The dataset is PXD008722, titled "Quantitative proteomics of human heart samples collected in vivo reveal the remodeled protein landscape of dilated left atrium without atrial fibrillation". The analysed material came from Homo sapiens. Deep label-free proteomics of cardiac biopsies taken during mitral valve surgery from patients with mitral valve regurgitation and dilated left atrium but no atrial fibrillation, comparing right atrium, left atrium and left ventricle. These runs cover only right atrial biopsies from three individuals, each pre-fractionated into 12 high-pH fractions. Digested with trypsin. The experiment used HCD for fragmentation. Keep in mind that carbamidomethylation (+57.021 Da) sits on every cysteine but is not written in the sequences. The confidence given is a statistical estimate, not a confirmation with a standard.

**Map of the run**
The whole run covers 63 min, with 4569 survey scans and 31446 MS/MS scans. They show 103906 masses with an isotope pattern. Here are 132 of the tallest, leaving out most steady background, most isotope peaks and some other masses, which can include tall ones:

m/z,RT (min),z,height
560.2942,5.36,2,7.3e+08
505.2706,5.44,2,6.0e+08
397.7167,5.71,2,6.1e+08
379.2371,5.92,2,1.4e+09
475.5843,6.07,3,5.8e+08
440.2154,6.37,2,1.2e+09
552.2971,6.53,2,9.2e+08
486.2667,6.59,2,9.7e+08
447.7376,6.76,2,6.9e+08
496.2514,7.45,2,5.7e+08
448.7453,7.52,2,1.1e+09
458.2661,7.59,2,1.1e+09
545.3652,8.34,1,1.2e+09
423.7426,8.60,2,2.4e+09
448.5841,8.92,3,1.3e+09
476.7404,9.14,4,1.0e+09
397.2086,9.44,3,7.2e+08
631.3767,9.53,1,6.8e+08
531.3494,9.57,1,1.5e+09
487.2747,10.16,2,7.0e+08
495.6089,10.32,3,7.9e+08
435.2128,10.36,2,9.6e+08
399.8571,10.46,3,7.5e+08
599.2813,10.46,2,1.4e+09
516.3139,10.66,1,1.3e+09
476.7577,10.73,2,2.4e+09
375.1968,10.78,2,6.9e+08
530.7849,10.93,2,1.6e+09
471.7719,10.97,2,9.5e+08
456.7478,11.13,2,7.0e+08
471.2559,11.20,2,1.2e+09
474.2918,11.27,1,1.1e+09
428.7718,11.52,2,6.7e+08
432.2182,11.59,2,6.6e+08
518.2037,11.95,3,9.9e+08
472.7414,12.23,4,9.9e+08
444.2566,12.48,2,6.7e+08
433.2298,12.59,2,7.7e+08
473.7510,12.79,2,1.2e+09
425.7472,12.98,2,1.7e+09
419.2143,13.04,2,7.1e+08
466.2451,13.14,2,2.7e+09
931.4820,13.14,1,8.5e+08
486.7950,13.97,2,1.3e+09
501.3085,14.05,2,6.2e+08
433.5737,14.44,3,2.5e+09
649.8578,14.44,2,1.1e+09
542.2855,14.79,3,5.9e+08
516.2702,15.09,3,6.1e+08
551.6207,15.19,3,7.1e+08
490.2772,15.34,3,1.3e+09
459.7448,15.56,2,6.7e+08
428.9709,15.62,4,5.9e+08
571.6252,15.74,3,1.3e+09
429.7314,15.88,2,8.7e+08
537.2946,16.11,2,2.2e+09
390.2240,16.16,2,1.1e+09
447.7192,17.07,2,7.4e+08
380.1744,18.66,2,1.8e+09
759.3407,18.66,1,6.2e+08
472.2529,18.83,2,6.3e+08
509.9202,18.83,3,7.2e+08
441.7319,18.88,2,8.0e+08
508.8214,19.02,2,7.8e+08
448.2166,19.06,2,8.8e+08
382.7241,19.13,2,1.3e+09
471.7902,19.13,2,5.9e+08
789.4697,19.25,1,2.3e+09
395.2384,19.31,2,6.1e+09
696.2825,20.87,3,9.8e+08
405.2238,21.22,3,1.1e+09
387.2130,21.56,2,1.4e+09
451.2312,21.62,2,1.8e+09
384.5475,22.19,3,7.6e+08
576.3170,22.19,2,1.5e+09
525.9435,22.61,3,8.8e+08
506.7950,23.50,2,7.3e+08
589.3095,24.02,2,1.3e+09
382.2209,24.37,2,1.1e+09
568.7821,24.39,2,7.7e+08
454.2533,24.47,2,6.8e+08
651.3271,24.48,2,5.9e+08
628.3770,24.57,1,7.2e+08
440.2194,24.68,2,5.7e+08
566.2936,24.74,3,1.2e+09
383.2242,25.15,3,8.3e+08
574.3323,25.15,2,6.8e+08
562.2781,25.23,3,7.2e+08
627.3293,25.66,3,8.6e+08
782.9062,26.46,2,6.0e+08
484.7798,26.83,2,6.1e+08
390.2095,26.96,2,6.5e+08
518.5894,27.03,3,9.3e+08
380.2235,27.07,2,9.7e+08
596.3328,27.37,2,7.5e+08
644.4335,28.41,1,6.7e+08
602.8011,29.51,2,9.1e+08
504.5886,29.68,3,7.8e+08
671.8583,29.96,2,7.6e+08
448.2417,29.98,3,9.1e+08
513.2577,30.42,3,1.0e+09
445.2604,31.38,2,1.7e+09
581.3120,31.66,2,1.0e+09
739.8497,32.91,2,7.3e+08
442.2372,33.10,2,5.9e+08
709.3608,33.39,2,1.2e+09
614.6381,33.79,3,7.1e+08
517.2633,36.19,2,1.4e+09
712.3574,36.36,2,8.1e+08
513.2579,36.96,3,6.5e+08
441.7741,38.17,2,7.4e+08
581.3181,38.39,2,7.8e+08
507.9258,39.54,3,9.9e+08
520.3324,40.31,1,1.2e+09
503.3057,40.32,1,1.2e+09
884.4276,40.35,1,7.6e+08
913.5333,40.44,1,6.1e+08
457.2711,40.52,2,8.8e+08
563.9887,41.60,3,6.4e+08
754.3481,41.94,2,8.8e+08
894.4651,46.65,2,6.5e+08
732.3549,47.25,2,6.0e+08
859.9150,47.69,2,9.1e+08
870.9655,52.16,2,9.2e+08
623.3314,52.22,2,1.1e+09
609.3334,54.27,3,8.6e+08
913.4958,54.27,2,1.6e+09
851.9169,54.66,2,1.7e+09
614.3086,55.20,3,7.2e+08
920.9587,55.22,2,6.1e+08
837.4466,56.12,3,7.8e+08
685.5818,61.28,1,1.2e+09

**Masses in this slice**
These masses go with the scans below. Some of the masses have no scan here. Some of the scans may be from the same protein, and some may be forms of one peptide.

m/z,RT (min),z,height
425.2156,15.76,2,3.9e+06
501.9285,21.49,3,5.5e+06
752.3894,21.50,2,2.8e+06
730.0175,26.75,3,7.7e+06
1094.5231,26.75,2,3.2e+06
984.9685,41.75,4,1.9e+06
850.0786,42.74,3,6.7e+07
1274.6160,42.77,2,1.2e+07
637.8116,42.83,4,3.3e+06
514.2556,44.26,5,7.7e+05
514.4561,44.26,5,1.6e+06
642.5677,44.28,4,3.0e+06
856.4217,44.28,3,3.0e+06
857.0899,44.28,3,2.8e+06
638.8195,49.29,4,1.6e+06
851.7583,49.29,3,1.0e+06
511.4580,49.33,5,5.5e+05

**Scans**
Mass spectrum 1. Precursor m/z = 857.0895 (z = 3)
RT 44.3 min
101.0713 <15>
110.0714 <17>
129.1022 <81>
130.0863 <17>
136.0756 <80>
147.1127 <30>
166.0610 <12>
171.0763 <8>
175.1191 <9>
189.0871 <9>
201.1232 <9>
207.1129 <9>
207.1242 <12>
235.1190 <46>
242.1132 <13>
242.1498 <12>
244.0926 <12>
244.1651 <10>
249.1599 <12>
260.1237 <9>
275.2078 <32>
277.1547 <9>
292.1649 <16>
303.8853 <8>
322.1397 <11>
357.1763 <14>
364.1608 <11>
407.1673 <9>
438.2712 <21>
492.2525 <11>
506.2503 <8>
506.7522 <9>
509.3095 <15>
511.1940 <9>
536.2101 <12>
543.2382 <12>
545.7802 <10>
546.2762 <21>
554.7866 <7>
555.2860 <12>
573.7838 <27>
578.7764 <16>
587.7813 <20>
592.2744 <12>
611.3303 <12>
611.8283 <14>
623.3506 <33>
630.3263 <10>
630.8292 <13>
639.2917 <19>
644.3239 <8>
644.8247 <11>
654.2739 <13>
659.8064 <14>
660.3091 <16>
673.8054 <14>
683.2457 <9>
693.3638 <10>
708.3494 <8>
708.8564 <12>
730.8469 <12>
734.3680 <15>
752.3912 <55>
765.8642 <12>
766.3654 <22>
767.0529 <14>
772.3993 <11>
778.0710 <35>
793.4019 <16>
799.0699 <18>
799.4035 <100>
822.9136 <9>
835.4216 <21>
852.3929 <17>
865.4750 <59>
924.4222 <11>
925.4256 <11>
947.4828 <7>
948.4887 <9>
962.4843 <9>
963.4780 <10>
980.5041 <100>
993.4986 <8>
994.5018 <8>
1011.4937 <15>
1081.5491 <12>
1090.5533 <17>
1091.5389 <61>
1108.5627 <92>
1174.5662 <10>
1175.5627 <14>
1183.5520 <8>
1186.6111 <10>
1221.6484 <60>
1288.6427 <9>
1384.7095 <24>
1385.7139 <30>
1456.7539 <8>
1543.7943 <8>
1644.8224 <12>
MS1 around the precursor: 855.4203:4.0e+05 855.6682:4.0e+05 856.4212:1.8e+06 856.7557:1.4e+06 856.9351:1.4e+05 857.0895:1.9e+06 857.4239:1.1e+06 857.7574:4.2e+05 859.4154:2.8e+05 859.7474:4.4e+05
Peptide call: GDPHEM(ox)KITSAYLQDIENAYKK at M+2
ID confidence: near certain, 99%
From: NADH dehydrogenase [ubiquinone] 1 alpha subcomplex subunit 10, mitochondrial (NDUFA10, O95299)
Identified fragments: {"Q immonium": 101.0713, "H immonium": 110.0714, "y1-H2O": 129.1022, "y1-NH3": 130.0863, "Y immonium": 136.0756, "y1": 147.1127, "int TS-H2O": 171.0763, "int TS": 189.0871, "int PH-CO": 207.1242, "int PH": 235.1190, "a3": 242.1132, "int LQ": 242.1498, "int QD": 244.0926, "int YL-CO": 249.1599, "int TSA": 260.1237, "y2": 275.2078, "int YL": 277.1547, "int YK": 292.1649, "int SAY": 322.1397, "int LQD": 357.1763, "int PHE": 364.1608, "b4": 407.1673, "y3": 438.2712, "y4": 509.3095, "int PHEM(ox)": 511.1940, "b5": 536.2101, "y9-H2O^2": 545.7802, "y9-NH3^2": 546.2762, "y9^2": 554.7866, "y9^2 M+1": 555.2860, "b11^2": 592.2744, "y10^2": 611.3303, "y10^2 M+1": 611.8283, "y5": 623.3506, "int PHEM(ox)K": 639.2917, "b12^2": 673.8054, "b6": 683.2457, "y6": 752.3912, "y20^3": 799.0699, "y20^3 M+1": 799.4035, "y7": 865.4750, "b8": 924.4222, "b8 M+1": 925.4256, "y8-NH3": 963.4780, "y8": 980.5041, "y9-H2O": 1090.5533, "y9-NH3": 1091.5389, "y9": 1108.5627, "b11": 1183.5520, "y10": 1221.6484, "y11": 1384.7095, "y11 M+1": 1385.7139}

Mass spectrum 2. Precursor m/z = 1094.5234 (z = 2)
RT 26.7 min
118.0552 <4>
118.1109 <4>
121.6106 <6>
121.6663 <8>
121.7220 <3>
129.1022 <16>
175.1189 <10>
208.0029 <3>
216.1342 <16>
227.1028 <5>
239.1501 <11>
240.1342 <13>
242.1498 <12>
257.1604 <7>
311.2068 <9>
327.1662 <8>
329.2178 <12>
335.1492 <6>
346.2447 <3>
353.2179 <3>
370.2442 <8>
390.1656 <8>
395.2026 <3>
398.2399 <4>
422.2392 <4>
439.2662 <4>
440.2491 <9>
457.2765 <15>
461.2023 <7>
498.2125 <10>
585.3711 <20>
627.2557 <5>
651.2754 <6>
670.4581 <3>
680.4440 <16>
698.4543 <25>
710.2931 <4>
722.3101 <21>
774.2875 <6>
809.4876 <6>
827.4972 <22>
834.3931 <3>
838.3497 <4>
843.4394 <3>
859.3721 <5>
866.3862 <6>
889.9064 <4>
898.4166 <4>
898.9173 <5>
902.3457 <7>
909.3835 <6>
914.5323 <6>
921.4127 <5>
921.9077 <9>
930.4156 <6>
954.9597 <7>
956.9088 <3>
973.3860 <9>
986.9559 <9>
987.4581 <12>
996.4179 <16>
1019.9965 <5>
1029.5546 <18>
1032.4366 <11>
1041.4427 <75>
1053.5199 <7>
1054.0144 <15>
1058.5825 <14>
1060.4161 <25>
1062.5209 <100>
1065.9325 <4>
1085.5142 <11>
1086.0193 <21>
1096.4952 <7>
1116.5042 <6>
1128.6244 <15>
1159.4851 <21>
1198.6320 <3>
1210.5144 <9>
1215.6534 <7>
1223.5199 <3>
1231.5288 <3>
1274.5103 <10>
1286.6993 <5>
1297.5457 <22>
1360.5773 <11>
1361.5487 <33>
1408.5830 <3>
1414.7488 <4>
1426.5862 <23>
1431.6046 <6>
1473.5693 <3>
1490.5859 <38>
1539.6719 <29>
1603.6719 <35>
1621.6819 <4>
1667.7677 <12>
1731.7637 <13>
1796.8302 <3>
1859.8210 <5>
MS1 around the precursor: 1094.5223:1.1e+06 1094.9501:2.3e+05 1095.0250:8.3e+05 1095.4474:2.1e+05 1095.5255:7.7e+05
Peptide call: SKIQKLESDVSAQM(ox)EYCR
ID confidence: near certain, 99%
From: Fibrinogen beta chain (FGB, P02675)
Identified fragments: {"y1": 175.1189, "b2": 216.1342, "int IQ": 242.1498, "int QK": 257.1604, "b3-H2O": 311.2068, "b3": 329.2178, "y2": 335.1492, "int KIQ": 370.2442, "b4-H2O": 439.2662, "b4-NH3": 440.2491, "b4": 457.2765, "y3": 498.2125, "b5": 585.3711, "y4": 627.2557, "a6": 670.4581, "b6-H2O": 680.4440, "b6": 698.4543, "y5-CH4SO": 710.2931, "y5": 774.2875, "b7-H2O": 809.4876, "b7": 827.4972, "y14-CH4SO^2": 834.3931, "y6-CH4SO": 838.3497, "y14^2": 866.3862, "y15-CH4SO^2": 898.4166, "y15-CH4SO^2 M+1": 898.9173, "y6": 902.3457, "y7-CH4SO": 909.3835, "b8": 914.5323, "y15-H2O^2": 921.4127, "y15-NH3^2": 921.9077, "y15^2": 930.4156, "y16-CH4SO^2": 954.9597, "y7": 973.3860, "y16^2": 986.9559, "y16^2 M+1": 987.4581, "y8-CH4SO": 996.4179, "b9": 1029.5546, "y8": 1060.4161, "prec-CH4SO^2": 1062.5209, "prec-H2O^2": 1085.5142, "prec-H2O^2 M+1": 1086.0193, "b10": 1128.6244, "y9": 1159.4851, "b11-NH3": 1198.6320, "y10-CH4SO": 1210.5144, "b11": 1215.6534, "y10": 1274.5103, "b12": 1286.6993, "y11-CH4SO": 1297.5457, "y11": 1361.5487, "b13": 1414.7488, "y12-CH4SO": 1426.5862, "y12-NH3": 1473.5693, "y12": 1490.5859, "y13-CH4SO": 1539.6719, "y13": 1603.6719, "y14-CH4SO": 1667.7677, "y14": 1731.7637, "y15": 1859.8210}

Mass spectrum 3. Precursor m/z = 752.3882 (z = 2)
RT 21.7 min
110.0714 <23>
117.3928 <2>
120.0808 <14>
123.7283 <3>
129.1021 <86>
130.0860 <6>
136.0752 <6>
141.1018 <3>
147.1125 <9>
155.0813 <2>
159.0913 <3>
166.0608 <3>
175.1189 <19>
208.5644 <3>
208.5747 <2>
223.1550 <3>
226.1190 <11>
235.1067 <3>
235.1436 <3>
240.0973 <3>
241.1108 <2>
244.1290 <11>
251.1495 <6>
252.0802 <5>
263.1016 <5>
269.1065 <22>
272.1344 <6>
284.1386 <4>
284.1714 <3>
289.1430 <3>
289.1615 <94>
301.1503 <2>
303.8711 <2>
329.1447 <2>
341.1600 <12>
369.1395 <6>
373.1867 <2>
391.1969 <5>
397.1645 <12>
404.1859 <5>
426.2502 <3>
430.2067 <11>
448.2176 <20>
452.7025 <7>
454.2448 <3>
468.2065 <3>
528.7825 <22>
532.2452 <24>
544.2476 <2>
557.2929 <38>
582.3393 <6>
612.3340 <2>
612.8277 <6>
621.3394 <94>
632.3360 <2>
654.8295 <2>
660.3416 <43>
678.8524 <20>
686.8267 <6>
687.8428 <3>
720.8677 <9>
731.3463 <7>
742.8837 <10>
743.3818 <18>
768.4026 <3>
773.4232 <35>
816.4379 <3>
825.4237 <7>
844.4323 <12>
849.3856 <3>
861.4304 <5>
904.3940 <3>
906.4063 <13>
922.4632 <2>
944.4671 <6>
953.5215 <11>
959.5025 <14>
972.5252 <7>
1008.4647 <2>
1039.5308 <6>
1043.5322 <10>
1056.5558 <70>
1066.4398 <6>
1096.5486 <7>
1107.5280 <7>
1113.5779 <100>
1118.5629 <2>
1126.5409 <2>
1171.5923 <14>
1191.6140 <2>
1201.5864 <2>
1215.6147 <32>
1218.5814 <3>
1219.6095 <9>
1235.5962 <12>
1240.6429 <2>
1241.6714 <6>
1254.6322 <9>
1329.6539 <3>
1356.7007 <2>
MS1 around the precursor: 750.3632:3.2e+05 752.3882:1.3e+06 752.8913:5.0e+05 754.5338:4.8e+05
Peptide call: FDKGPWLKQDNR
ID confidence: near certain, 99%
From: NADH dehydrogenase [ubiquinone] 1 alpha subcomplex subunit 10, mitochondrial (NDUFA10, O95299)
Identified fragments: {"F immonium": 120.0808, "int GP": 155.0813, "W immonium": 159.0913, "y1": 175.1189, "a2": 235.1067, "int DK": 244.1290, "b2": 263.1016, "y2-NH3": 272.1344, "int PW": 284.1386, "y2": 289.1615, "int DKG": 301.1503, "int GPW": 341.1600, "b3-H2O": 373.1867, "b3": 391.1969, "y3": 404.1859, "b4-H2O": 430.2067, "b4": 448.2176, "int GPWL": 454.2448, "y8^2": 528.7825, "y4": 532.2452, "y9^2": 557.2929, "y10-H2O^2": 612.3340, "y10-NH3^2": 612.8277, "y10^2": 621.3394, "y5": 660.3416, "y11^2": 678.8524, "b6": 731.3463, "prec-H2O^2": 743.3818, "int PWLKQD": 768.4026, "y6": 773.4232, "a7": 816.4379, "b7": 844.4323, "y7": 959.5025, "b8": 972.5252, "y8-NH3": 1039.5308, "y8": 1056.5558, "y9-NH3": 1096.5486, "y9": 1113.5779, "b10": 1215.6147, "y10": 1241.6714, "b11": 1329.6539, "y11": 1356.7007}

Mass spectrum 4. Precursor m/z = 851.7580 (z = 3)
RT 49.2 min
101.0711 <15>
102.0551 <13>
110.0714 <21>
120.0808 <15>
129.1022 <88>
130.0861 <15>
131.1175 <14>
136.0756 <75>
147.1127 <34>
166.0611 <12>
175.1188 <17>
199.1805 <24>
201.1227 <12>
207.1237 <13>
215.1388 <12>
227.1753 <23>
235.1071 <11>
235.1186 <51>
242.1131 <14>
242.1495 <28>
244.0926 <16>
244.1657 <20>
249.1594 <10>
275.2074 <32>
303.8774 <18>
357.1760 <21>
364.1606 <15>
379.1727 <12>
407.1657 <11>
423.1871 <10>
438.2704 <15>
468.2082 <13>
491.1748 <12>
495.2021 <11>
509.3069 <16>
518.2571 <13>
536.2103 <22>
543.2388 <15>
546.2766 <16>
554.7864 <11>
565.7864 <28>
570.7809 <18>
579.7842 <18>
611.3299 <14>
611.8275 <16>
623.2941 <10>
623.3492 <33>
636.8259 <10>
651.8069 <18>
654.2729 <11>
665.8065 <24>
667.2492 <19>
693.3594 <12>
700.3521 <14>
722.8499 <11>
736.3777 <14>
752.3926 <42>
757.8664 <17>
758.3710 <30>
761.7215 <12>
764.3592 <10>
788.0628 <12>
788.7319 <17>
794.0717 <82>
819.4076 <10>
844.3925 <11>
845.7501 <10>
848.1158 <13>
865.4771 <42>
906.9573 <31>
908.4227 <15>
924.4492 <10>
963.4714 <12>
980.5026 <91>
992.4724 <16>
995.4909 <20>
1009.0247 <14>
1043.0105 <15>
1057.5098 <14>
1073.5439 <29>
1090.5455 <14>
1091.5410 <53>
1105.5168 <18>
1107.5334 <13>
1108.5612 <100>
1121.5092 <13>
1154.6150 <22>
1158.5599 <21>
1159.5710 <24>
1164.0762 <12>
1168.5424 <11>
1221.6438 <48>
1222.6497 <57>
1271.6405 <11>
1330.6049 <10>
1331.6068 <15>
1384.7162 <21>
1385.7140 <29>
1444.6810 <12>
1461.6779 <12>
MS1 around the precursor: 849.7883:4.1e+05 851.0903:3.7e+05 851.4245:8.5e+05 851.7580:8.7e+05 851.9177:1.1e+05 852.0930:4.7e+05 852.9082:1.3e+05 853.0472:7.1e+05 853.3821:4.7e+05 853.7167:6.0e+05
Peptide call: GDPHEMKITSAYLQDIENAYKK at M+2
ID confidence: near certain, 99%
From: NADH dehydrogenase [ubiquinone] 1 alpha subcomplex subunit 10, mitochondrial (NDUFA10, O95299)
Identified fragments: {"Q immonium": 101.0711, "E immonium": 102.0551, "H immonium": 110.0714, "y1-H2O": 129.1022, "y1-NH3": 130.0861, "Y immonium": 136.0756, "y1": 147.1127, "a3": 242.1131, "y2": 275.2074, "int LQD": 357.1760, "int PHE": 364.1606, "a4": 379.1727, "b4": 407.1657, "int TSAY": 423.1871, "y3": 438.2704, "int PHEM": 495.2021, "y4": 509.3069, "b5": 536.2103, "y9-NH3^2": 546.2766, "y9^2": 554.7864, "y10^2": 611.3299, "y10^2 M+1": 611.8275, "int PHEMK": 623.2941, "y5": 623.3492, "b12^2": 665.8065, "b6": 667.2492, "int PHEMKI": 736.3777, "y6": 752.3926, "y7": 865.4771, "b8": 908.4227, "y8-NH3": 963.4714, "y8": 980.5026, "y9-H2O": 1090.5455, "y9-NH3": 1091.5410, "y9": 1108.5612, "y10": 1221.6438, "y10 M+1": 1222.6497, "b12": 1330.6049, "b12 M+1": 1331.6068, "y11": 1384.7162, "y11 M+1": 1385.7140}

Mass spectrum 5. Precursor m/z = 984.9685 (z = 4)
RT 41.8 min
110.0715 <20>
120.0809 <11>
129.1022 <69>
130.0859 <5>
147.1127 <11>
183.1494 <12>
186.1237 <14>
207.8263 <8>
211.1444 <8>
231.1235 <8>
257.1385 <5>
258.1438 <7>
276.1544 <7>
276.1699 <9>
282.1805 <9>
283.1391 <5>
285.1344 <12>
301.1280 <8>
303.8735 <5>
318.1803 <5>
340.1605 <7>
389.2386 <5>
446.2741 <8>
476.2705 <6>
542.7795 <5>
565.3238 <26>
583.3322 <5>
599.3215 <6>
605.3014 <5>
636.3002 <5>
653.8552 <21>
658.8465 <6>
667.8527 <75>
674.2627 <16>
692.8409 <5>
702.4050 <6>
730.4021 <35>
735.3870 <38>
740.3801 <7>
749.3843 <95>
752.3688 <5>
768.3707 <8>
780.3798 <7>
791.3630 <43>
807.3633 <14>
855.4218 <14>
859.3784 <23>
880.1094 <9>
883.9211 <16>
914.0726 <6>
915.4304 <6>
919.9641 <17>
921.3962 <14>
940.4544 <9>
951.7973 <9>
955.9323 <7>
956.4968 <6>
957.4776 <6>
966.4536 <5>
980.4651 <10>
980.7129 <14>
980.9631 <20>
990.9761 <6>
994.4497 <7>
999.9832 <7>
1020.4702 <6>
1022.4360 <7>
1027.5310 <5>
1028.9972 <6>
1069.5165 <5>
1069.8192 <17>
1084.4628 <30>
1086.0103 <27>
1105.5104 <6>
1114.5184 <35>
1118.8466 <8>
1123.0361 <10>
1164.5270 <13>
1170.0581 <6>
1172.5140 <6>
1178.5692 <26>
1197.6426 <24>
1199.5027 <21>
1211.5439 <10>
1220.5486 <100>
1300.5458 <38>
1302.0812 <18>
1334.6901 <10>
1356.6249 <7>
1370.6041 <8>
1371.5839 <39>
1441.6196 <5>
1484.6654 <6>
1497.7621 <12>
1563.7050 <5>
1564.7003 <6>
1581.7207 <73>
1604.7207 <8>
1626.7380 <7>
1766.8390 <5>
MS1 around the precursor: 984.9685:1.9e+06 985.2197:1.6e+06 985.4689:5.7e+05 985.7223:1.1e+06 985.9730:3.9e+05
Peptide call: LGFKHFPEAGIHYPDSTTGDGKPLATDYNGNCSLEK
ID confidence: near certain, 99%
From: NADH dehydrogenase [ubiquinone] 1 alpha subcomplex subunit 10, mitochondrial (NDUFA10, O95299)
Identified fragments: {"H immonium": 110.0715, "F immonium": 120.0809, "y1-H2O": 129.1022, "y1-NH3": 130.0859, "y1": 147.1127, "int PL-CO": 183.1494, "int GK": 186.1237, "int PL": 211.1444, "int HF-CO": 257.1385, "y2-H2O": 258.1438, "y2": 276.1544, "int FK": 276.1699, "int PLA": 282.1805, "int HF": 285.1344, "int HY": 301.1280, "b3": 318.1803, "y3": 389.2386, "b4": 446.2741, "y4": 476.2705, "b10^2": 542.7795, "b5-H2O": 565.3238, "b5": 583.3322, "b11^2": 599.3215, "int PEAGIH": 605.3014, "y5": 636.3002, "b12-H2O^2": 658.8465, "b12^2": 667.8527, "a6": 702.4050, "b6": 730.4021, "b13-H2O^2": 740.3801, "b13^2": 749.3843, "y14^2": 791.3630, "y7": 807.3633, "b15^2": 855.4218, "y16^2": 883.9211, "y25^3": 914.0726, "y8": 921.3962, "b17-H2O^2": 940.4544, "b27^3": 951.7973, "b8": 956.4968, "prec-H2O^4": 980.4651, "prec-NH3^4": 980.7129, "prec-NH3^4 M+1": 980.9631, "b18-H2O^2": 990.9761, "y28^3": 994.4497, "b18^2": 999.9832, "y19^2": 1020.4702, "b9": 1027.5310, "y30^3": 1069.8192, "y9": 1084.4628, "b20^2": 1086.0103, "b21-H2O^2": 1105.5104, "b21^2": 1114.5184, "y31^3": 1118.8466, "y32^3": 1164.5270, "b22-NH3^2": 1170.0581, "b22^2": 1178.5692, "b11": 1197.6426, "y10": 1199.5027, "y23-H2O^2": 1211.5439, "y23^2": 1220.5486, "y11": 1300.5458, "y24^2": 1302.0812, "b12": 1334.6901, "y25^2": 1370.6041, "y12": 1371.5839, "y13": 1484.6654, "b13": 1497.7621, "y14-H2O": 1563.7050, "y14-NH3": 1564.7003, "y14": 1581.7207, "y16": 1766.8390}

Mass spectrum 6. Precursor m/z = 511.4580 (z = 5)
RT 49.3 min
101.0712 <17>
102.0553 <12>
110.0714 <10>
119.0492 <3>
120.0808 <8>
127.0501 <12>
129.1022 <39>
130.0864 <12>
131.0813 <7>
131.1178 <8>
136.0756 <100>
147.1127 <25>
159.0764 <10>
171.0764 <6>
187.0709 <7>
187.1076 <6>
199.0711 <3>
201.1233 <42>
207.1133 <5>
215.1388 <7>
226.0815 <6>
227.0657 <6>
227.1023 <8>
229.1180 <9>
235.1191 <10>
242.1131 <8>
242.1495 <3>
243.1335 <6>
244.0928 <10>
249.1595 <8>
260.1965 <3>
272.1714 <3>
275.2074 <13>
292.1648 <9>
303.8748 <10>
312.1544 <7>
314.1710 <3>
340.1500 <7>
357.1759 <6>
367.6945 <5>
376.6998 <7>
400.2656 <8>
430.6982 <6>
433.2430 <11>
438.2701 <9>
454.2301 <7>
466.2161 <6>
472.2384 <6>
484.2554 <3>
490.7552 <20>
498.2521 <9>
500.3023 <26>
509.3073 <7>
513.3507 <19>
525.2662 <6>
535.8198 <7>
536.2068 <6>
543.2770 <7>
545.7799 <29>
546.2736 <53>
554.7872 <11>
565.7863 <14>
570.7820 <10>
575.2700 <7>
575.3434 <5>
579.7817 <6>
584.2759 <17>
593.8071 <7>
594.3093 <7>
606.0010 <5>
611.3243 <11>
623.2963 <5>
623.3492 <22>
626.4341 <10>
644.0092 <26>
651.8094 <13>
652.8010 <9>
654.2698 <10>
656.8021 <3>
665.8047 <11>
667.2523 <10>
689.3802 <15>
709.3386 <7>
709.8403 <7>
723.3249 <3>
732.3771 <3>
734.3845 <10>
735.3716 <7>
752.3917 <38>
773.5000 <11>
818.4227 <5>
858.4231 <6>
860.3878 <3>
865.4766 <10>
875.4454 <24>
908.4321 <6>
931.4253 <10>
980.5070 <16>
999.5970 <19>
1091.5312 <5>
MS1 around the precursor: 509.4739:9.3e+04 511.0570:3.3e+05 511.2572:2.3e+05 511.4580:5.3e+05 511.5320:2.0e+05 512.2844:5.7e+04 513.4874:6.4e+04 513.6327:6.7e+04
Peptide call: GDPHEMKITSAYLQDIENAYKK at M+2
ID confidence: near certain, 99%
From: NADH dehydrogenase [ubiquinone] 1 alpha subcomplex subunit 10, mitochondrial (NDUFA10, O95299)
Identified fragments: {"Q immonium": 101.0712, "E immonium": 102.0553, "H immonium": 110.0714, "y1-H2O": 129.1022, "y1-NH3": 130.0864, "int SA-CO": 131.0813, "Y immonium": 136.0756, "y1": 147.1127, "int SA": 159.0764, "int DI-CO": 201.1233, "int IT": 215.1388, "int DI": 229.1180, "int PH": 235.1191, "a3": 242.1131, "int LQ": 242.1495, "int IE": 243.1335, "int QD": 244.0928, "y2": 275.2074, "int YK": 292.1648, "int LQD": 357.1759, "y6-H2O^2": 367.6945, "y6^2": 376.6998, "y7^2": 433.2430, "y3": 438.2701, "y8^2": 490.7552, "y4": 509.3073, "b5": 536.2068, "y9-H2O^2": 545.7799, "y9-NH3^2": 546.2736, "y9^2": 554.7872, "b11-H2O^2": 575.2700, "b11^2": 584.2759, "y10^2": 611.3243, "int PHEMK": 623.2963, "y5": 623.3492, "b12-H2O^2": 656.8021, "b12^2": 665.8047, "b6": 667.2523, "y6-H2O": 734.3845, "y6-NH3": 735.3716, "y6": 752.3917, "y7": 865.4766, "b8": 908.4321, "y8": 980.5070, "y9-NH3": 1091.5312}

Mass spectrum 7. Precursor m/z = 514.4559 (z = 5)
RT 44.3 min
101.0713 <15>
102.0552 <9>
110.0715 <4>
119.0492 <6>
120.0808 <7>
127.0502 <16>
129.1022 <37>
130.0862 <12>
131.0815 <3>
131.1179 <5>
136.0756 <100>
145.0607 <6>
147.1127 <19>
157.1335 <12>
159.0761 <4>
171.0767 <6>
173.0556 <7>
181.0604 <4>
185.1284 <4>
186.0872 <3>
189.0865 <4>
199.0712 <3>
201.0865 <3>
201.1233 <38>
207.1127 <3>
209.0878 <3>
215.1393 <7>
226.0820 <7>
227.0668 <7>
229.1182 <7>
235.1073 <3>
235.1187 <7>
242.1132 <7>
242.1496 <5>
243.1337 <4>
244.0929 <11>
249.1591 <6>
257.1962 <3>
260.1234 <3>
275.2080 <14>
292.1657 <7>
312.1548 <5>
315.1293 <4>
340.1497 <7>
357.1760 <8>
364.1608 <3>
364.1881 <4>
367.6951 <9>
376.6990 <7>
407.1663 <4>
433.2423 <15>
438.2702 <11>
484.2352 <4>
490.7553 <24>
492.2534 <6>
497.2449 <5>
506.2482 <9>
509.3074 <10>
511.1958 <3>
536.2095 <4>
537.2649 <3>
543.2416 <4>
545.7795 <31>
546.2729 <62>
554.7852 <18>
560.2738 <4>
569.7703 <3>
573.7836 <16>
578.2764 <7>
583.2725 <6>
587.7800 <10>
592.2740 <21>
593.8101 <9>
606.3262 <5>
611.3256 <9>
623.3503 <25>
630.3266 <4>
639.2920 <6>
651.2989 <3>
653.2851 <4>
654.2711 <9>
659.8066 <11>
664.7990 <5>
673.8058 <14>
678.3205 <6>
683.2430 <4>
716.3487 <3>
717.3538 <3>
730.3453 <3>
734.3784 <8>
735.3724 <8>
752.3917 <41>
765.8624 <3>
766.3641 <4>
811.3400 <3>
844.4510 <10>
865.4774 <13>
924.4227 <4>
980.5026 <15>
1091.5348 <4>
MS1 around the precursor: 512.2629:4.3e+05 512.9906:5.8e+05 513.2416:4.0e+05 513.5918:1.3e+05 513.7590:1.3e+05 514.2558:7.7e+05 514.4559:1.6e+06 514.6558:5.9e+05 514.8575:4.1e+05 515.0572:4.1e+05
Peptide call: GDPHEM(ox)KITSAYLQDIENAYKK at M+1
ID confidence: near certain, 99%
From: NADH dehydrogenase [ubiquinone] 1 alpha subcomplex subunit 10, mitochondrial (NDUFA10, O95299)
Identified fragments: {"Q immonium": 101.0713, "E immonium": 102.0552, "H immonium": 110.0715, "y1-H2O": 129.1022, "y1-NH3": 130.0862, "int SA-CO": 131.0815, "Y immonium": 136.0756, "a2": 145.0607, "y1": 147.1127, "int SA": 159.0761, "int TS-H2O": 171.0767, "b2": 173.0556, "int NA": 186.0872, "int TS": 189.0865, "int DI-CO": 201.1233, "int AY-CO": 207.1127, "int IT": 215.1393, "int DI": 229.1182, "int AY": 235.1073, "int PH": 235.1187, "a3": 242.1132, "int LQ": 242.1496, "int IE": 243.1337, "int QD": 244.0929, "y2-H2O": 257.1962, "int TSA": 260.1234, "y2": 275.2080, "int YK": 292.1657, "int ENA": 315.1293, "int LQD": 357.1760, "int PHE": 364.1608, "y6-H2O^2": 367.6951, "y6^2": 376.6990, "b4": 407.1663, "y7^2": 433.2423, "y3": 438.2702, "y8^2": 490.7553, "y4": 509.3074, "int PHEM(ox)": 511.1958, "b5": 536.2095, "y9-H2O^2": 545.7795, "y9-NH3^2": 546.2729, "y9^2": 554.7852, "b11-H2O^2": 583.2725, "b11^2": 592.2740, "y5-NH3": 606.3262, "y10^2": 611.3256, "y5": 623.3503, "int PHEM(ox)K": 639.2920, "b12-H2O^2": 664.7990, "b12^2": 673.8058, "b6": 683.2430, "b13^2": 730.3453, "y6-H2O": 734.3784, "y6-NH3": 735.3724, "y6": 752.3917, "b7": 811.3400, "y7": 865.4774, "b8": 924.4227, "y8": 980.5026, "y9-NH3": 1091.5348}

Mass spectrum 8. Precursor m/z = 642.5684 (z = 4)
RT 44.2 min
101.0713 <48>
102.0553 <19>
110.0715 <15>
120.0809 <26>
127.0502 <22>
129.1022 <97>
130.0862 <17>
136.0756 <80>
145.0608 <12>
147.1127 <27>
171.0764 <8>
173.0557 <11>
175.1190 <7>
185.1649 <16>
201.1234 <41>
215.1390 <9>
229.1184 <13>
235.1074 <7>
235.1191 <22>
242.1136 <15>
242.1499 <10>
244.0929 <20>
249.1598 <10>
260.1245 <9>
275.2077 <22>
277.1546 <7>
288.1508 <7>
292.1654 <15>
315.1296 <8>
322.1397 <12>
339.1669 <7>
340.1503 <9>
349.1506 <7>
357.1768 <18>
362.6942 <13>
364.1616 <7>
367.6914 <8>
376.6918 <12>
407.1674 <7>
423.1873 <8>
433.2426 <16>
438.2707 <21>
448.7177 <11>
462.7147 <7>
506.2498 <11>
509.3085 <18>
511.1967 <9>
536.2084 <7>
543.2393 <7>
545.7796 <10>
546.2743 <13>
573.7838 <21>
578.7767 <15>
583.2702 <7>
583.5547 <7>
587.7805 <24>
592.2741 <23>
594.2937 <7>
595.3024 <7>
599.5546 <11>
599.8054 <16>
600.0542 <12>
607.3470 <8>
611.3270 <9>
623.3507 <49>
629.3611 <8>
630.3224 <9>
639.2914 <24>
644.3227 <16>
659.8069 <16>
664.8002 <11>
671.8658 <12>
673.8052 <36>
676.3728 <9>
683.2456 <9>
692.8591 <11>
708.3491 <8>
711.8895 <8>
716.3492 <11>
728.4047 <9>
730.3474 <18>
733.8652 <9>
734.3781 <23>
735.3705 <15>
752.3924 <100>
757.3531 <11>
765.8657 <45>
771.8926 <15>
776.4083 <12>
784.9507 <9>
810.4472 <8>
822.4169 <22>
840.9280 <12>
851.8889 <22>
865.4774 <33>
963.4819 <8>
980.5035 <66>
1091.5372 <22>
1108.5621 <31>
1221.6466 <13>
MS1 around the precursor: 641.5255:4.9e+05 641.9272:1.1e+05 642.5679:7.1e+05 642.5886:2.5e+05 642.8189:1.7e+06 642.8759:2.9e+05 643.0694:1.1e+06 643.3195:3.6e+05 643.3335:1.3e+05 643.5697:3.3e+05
Peptide call: GDPHEM(ox)KITSAYLQDIENAYKK
ID confidence: near certain, 99%
From: NADH dehydrogenase [ubiquinone] 1 alpha subcomplex subunit 10, mitochondrial (NDUFA10, O95299)
Identified fragments: {"Q immonium": 101.0713, "E immonium": 102.0553, "H immonium": 110.0715, "y1-H2O": 129.1022, "y1-NH3": 130.0862, "Y immonium": 136.0756, "a2": 145.0608, "y1": 147.1127, "b2": 173.0557, "int DI-CO": 201.1234, "int IT": 215.1390, "int DI": 229.1184, "int AY": 235.1074, "int PH": 235.1191, "a3": 242.1136, "int LQ": 242.1499, "int QD": 244.0929, "int YL-CO": 249.1598, "int TSA": 260.1245, "y2": 275.2077, "int YL": 277.1546, "int YK": 292.1654, "int ENA": 315.1296, "int SAY": 322.1397, "int NAY": 349.1506, "int LQD": 357.1768, "int PHE": 364.1616, "y6-H2O^2": 367.6914, "b4": 407.1674, "int TSAY": 423.1873, "y7^2": 433.2426, "y3": 438.2707, "b8^2": 462.7147, "y4": 509.3085, "int PHEM(ox)": 511.1967, "b5": 536.2084, "y9-H2O^2": 545.7796, "y9-NH3^2": 546.2743, "b11-H2O^2": 583.2702, "b11^2": 592.2741, "y20^4": 599.5546, "y20^4 M+1": 599.8054, "y20^4 M+2": 600.0542, "y10^2": 611.3270, "y5": 623.3507, "int PHEM(ox)K": 639.2914, "b12-H2O^2": 664.8002, "b12^2": 673.8052, "b6": 683.2456, "y11^2": 692.8591, "b13^2": 730.3474, "y6-H2O": 734.3781, "y6-NH3": 735.3705, "y6": 752.3924, "y13^2": 771.8926, "y14^2": 822.4169, "b15^2": 851.8889, "y7": 865.4774, "y8-NH3": 963.4819, "y8": 980.5035, "y9-NH3": 1091.5372, "y9": 1108.5621, "y10": 1221.6466}

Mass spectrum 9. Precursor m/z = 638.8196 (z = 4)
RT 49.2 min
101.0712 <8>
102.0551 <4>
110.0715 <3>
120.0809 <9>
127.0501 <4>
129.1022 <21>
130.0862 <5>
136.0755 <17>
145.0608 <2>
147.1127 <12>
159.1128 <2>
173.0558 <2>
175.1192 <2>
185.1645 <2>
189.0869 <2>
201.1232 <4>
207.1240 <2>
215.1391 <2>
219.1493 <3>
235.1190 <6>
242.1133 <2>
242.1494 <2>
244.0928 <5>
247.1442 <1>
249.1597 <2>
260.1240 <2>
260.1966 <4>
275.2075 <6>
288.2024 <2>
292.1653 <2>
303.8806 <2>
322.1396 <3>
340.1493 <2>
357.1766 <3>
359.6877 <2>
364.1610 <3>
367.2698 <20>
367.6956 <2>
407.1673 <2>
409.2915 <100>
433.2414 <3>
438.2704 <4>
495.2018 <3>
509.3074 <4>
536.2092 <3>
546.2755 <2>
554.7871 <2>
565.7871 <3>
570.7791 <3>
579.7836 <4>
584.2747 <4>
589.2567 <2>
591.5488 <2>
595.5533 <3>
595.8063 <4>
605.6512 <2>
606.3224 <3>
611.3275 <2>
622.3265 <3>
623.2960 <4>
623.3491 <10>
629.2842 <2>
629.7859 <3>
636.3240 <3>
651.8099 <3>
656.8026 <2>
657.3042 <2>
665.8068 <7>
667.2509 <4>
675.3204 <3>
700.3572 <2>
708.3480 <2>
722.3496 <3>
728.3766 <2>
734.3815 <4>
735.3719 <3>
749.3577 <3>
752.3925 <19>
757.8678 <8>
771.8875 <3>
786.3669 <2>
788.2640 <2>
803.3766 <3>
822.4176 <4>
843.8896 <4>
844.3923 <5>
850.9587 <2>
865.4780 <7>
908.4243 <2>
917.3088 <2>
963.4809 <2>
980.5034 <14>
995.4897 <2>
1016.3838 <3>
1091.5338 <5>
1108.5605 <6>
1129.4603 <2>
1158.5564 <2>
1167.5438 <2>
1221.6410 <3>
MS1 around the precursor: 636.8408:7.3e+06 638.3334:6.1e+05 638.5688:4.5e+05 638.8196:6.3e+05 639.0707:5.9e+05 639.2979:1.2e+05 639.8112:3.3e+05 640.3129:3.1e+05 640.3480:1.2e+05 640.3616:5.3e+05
Peptide call: GDPHEMKITSAYLQDIENAYKK at M+1
ID confidence: near certain, 99%
From: NADH dehydrogenase [ubiquinone] 1 alpha subcomplex subunit 10, mitochondrial (NDUFA10, O95299)
Identified fragments: {"Q immonium": 101.0712, "E immonium": 102.0551, "H immonium": 110.0715, "y1-H2O": 129.1022, "y1-NH3": 130.0862, "Y immonium": 136.0755, "a2": 145.0608, "y1": 147.1127, "b2": 173.0558, "a3": 242.1133, "int TSA": 260.1240, "y2": 275.2075, "int SAY": 322.1396, "int LQD": 357.1766, "int PHE": 364.1610, "y6-H2O^2": 367.6956, "b4": 407.1673, "y7^2": 433.2414, "y3": 438.2704, "int PHEM": 495.2018, "y4": 509.3074, "b5": 536.2092, "y9-NH3^2": 546.2755, "y9^2": 554.7871, "b11^2": 584.2747, "y20^4": 595.5533, "y20^4 M+1": 595.8063, "y5-NH3": 606.3224, "y10^2": 611.3275, "int PHEMK": 623.2960, "y5": 623.3491, "b12-H2O^2": 656.8026, "b12-H2O^2 M+1": 657.3042, "b12^2": 665.8068, "b6": 667.2509, "b13^2": 722.3496, "y12^2": 728.3766, "y6-H2O": 734.3815, "y6-NH3": 735.3719, "y6": 752.3925, "y13^2": 771.8875, "y14^2": 822.4176, "b15^2": 843.8896, "b15^2 M+1": 844.3923, "y7": 865.4780, "b8": 908.4243, "y8-NH3": 963.4809, "y8": 980.5034, "y9-NH3": 1091.5338, "y9": 1108.5605, "b11": 1167.5438, "y10": 1221.6410}

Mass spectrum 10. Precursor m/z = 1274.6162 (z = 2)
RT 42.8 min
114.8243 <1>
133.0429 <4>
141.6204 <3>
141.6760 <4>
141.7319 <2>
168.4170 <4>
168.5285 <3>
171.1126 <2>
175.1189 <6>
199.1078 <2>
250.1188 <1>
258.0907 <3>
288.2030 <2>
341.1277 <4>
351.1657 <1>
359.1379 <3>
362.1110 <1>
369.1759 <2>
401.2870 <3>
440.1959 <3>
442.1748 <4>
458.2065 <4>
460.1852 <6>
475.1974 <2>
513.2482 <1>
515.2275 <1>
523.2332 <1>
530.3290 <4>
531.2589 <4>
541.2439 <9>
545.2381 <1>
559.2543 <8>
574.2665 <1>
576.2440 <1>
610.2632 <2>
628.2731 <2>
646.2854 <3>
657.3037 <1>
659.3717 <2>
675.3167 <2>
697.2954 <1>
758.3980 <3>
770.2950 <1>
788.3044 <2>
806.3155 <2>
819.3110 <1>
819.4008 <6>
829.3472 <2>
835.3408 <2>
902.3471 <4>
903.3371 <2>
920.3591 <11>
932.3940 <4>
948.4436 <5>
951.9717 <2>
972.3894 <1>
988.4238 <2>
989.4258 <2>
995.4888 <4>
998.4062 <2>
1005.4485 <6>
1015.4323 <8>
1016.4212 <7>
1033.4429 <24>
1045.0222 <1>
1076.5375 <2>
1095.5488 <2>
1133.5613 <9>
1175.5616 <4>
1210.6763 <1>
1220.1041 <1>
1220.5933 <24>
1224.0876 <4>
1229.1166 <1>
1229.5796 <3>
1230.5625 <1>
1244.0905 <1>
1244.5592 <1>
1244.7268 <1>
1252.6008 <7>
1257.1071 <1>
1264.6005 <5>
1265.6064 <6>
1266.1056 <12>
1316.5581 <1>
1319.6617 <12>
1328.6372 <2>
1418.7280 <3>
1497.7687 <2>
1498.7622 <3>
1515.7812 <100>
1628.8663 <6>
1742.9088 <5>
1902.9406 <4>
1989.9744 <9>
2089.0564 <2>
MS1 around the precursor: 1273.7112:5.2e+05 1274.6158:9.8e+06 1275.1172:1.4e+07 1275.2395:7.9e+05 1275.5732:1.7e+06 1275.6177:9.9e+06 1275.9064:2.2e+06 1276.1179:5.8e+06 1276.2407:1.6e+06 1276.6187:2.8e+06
Peptide call: TPCTVSCNIPVVSGKECEEIIR
ID confidence: near certain, 99%
From: Fibrinogen beta chain (FGB, P02675)
Identified fragments: {"C(cam) immonium": 133.0429, "a2": 171.1126, "y1": 175.1189, "b2": 199.1078, "int PC": 258.0907, "y2": 288.2030, "b3-H2O": 341.1277, "b3": 359.1379, "int SCN": 362.1110, "y3": 401.2870, "b4-H2O": 442.1748, "int PCTV": 458.2065, "b4": 460.1852, "int SCNI": 475.1974, "y4": 530.3290, "a5": 531.2589, "b5-H2O": 541.2439, "int PCTVS": 545.2381, "b5": 559.2543, "b6-H2O": 628.2731, "b6": 646.2854, "y5": 659.3717, "y13^2": 758.3980, "b7-H2O": 788.3044, "b7": 806.3155, "y6": 819.4008, "b8-H2O": 902.3471, "b8-NH3": 903.3371, "b8": 920.3591, "y7": 948.4436, "y16^2": 951.9717, "y17^2": 995.4888, "a9": 1005.4485, "b9-H2O": 1015.4323, "b9-NH3": 1016.4212, "b9": 1033.4429, "y18^2": 1045.0222, "y8": 1076.5375, "y19^2": 1095.5488, "y9": 1133.5613, "y20^2": 1175.5616, "y10": 1220.5933, "y21^2": 1224.0876, "prec-H2O^2": 1265.6064, "prec-NH3^2": 1266.1056, "y11": 1319.6617, "b12": 1328.6372, "y12": 1418.7280, "y13-H2O": 1497.7687, "y13-NH3": 1498.7622, "y13": 1515.7812, "y14": 1628.8663, "y15": 1742.9088, "y16": 1902.9406, "y17": 1989.9744, "y18": 2089.0564}

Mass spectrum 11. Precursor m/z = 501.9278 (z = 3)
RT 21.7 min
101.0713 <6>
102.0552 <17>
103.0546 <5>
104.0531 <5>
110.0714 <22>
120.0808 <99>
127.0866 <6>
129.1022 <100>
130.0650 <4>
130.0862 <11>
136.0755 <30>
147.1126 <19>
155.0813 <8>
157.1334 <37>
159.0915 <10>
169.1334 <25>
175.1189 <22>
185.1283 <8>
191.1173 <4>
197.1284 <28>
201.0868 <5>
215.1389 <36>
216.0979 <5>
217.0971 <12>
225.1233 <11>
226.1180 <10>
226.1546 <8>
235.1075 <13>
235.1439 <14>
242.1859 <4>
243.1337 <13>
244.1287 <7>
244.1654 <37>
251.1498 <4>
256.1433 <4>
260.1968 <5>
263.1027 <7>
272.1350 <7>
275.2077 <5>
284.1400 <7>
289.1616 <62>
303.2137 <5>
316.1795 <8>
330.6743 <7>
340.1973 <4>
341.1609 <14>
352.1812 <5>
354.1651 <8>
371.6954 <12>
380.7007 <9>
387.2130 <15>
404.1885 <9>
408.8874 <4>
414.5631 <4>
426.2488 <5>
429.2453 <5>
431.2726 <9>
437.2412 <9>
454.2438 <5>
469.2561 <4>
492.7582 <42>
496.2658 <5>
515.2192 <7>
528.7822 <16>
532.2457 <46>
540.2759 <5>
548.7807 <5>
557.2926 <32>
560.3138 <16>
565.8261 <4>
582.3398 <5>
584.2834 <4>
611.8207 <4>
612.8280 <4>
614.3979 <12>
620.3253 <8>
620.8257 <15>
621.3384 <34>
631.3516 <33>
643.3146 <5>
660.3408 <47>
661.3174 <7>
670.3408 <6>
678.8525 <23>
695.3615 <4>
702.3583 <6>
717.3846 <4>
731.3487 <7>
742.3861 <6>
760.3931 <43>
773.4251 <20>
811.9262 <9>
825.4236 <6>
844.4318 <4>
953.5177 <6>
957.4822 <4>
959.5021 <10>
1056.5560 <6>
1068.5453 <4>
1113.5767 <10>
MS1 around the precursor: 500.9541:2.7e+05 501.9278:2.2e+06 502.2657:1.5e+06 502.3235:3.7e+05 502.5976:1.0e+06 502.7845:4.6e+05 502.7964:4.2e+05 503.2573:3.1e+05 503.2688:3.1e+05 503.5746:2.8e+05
Same neutral mass as scan 3, in a different charge state and at about the same time. Recurring here: scan 3's y6, y7, y8, y8^2, y9, y9^2, y10^2 and y11^2.
Peptide call: FDKGPWLKQDNR
ID confidence: near certain, 99%
From: NADH dehydrogenase [ubiquinone] 1 alpha subcomplex subunit 10, mitochondrial (NDUFA10, O95299)
Identified fragments: {"Q immonium": 101.0713, "F immonium": 120.0808, "W immonium": 159.0915, "y1": 175.1189, "b4-NH3^2": 216.0979, "a2": 235.1075, "b2": 263.1027, "y2-NH3": 272.1350, "y2": 289.1616, "y5^2": 330.6743, "int GPW": 341.1609, "y6^2": 387.2130, "y3": 404.1885, "y10^3": 414.5631, "int GPWL": 454.2438, "int KGPW": 469.2561, "y4-NH3": 515.2192, "y8^2": 528.7822, "y4": 532.2457, "y9-NH3^2": 548.7807, "y9^2": 557.2926, "y10-NH3^2": 612.8280, "y10^2": 621.3384, "y5-NH3": 643.3146, "y5": 660.3408, "y11-NH3^2": 670.3408, "y11^2": 678.8525, "b6": 731.3487, "y6": 773.4251, "b7": 844.4318, "y7": 959.5021, "y8": 1056.5560, "y9": 1113.5767}

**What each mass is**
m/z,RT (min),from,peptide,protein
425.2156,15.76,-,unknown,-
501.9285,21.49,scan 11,FDKGPWLKQDNR,NDUFA10
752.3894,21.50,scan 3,FDKGPWLKQDNR,NDUFA10
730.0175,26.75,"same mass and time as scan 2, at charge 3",SKIQKLESDVSAQM(ox)EYCR,FGB
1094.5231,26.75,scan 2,SKIQKLESDVSAQM(ox)EYCR,FGB
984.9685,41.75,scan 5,LGFKHFPEAGIHYPDSTTGDGKPLATDYNGNCSLEK,NDUFA10
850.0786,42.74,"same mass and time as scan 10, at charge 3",TPCTVSCNIPVVSGKECEEIIR,FGB
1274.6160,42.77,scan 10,TPCTVSCNIPVVSGKECEEIIR,FGB
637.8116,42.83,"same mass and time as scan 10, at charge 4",TPCTVSCNIPVVSGKECEEIIR,FGB
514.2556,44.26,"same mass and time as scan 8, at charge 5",GDPHEM(ox)KITSAYLQDIENAYKK,NDUFA10
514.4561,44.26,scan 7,GDPHEM(ox)KITSAYLQDIENAYKK at M+1,NDUFA10
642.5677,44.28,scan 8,GDPHEM(ox)KITSAYLQDIENAYKK,NDUFA10
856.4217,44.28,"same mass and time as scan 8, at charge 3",GDPHEM(ox)KITSAYLQDIENAYKK,NDUFA10
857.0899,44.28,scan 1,GDPHEM(ox)KITSAYLQDIENAYKK at M+2,NDUFA10
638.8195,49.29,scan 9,GDPHEMKITSAYLQDIENAYKK at M+1,NDUFA10
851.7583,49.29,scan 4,GDPHEMKITSAYLQDIENAYKK at M+2,NDUFA10
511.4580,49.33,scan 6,GDPHEMKITSAYLQDIENAYKK at M+2,NDUFA10

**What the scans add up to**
- Scans 1, 3, 4, 5, 6, 7, 8, 9 and 11: 3 peptides of NADH dehydrogenase [ubiquinone] 1 alpha subcomplex subunit 10, mitochondrial (NDUFA10, O95299). These scans cover residues 81-116, 222-243 and 278-289 of its 355 residues.
- Scans 2 and 10: 2 peptides of Fibrinogen beta chain (FGB, P02675). These scans cover residues 207-246 of its 491 residues.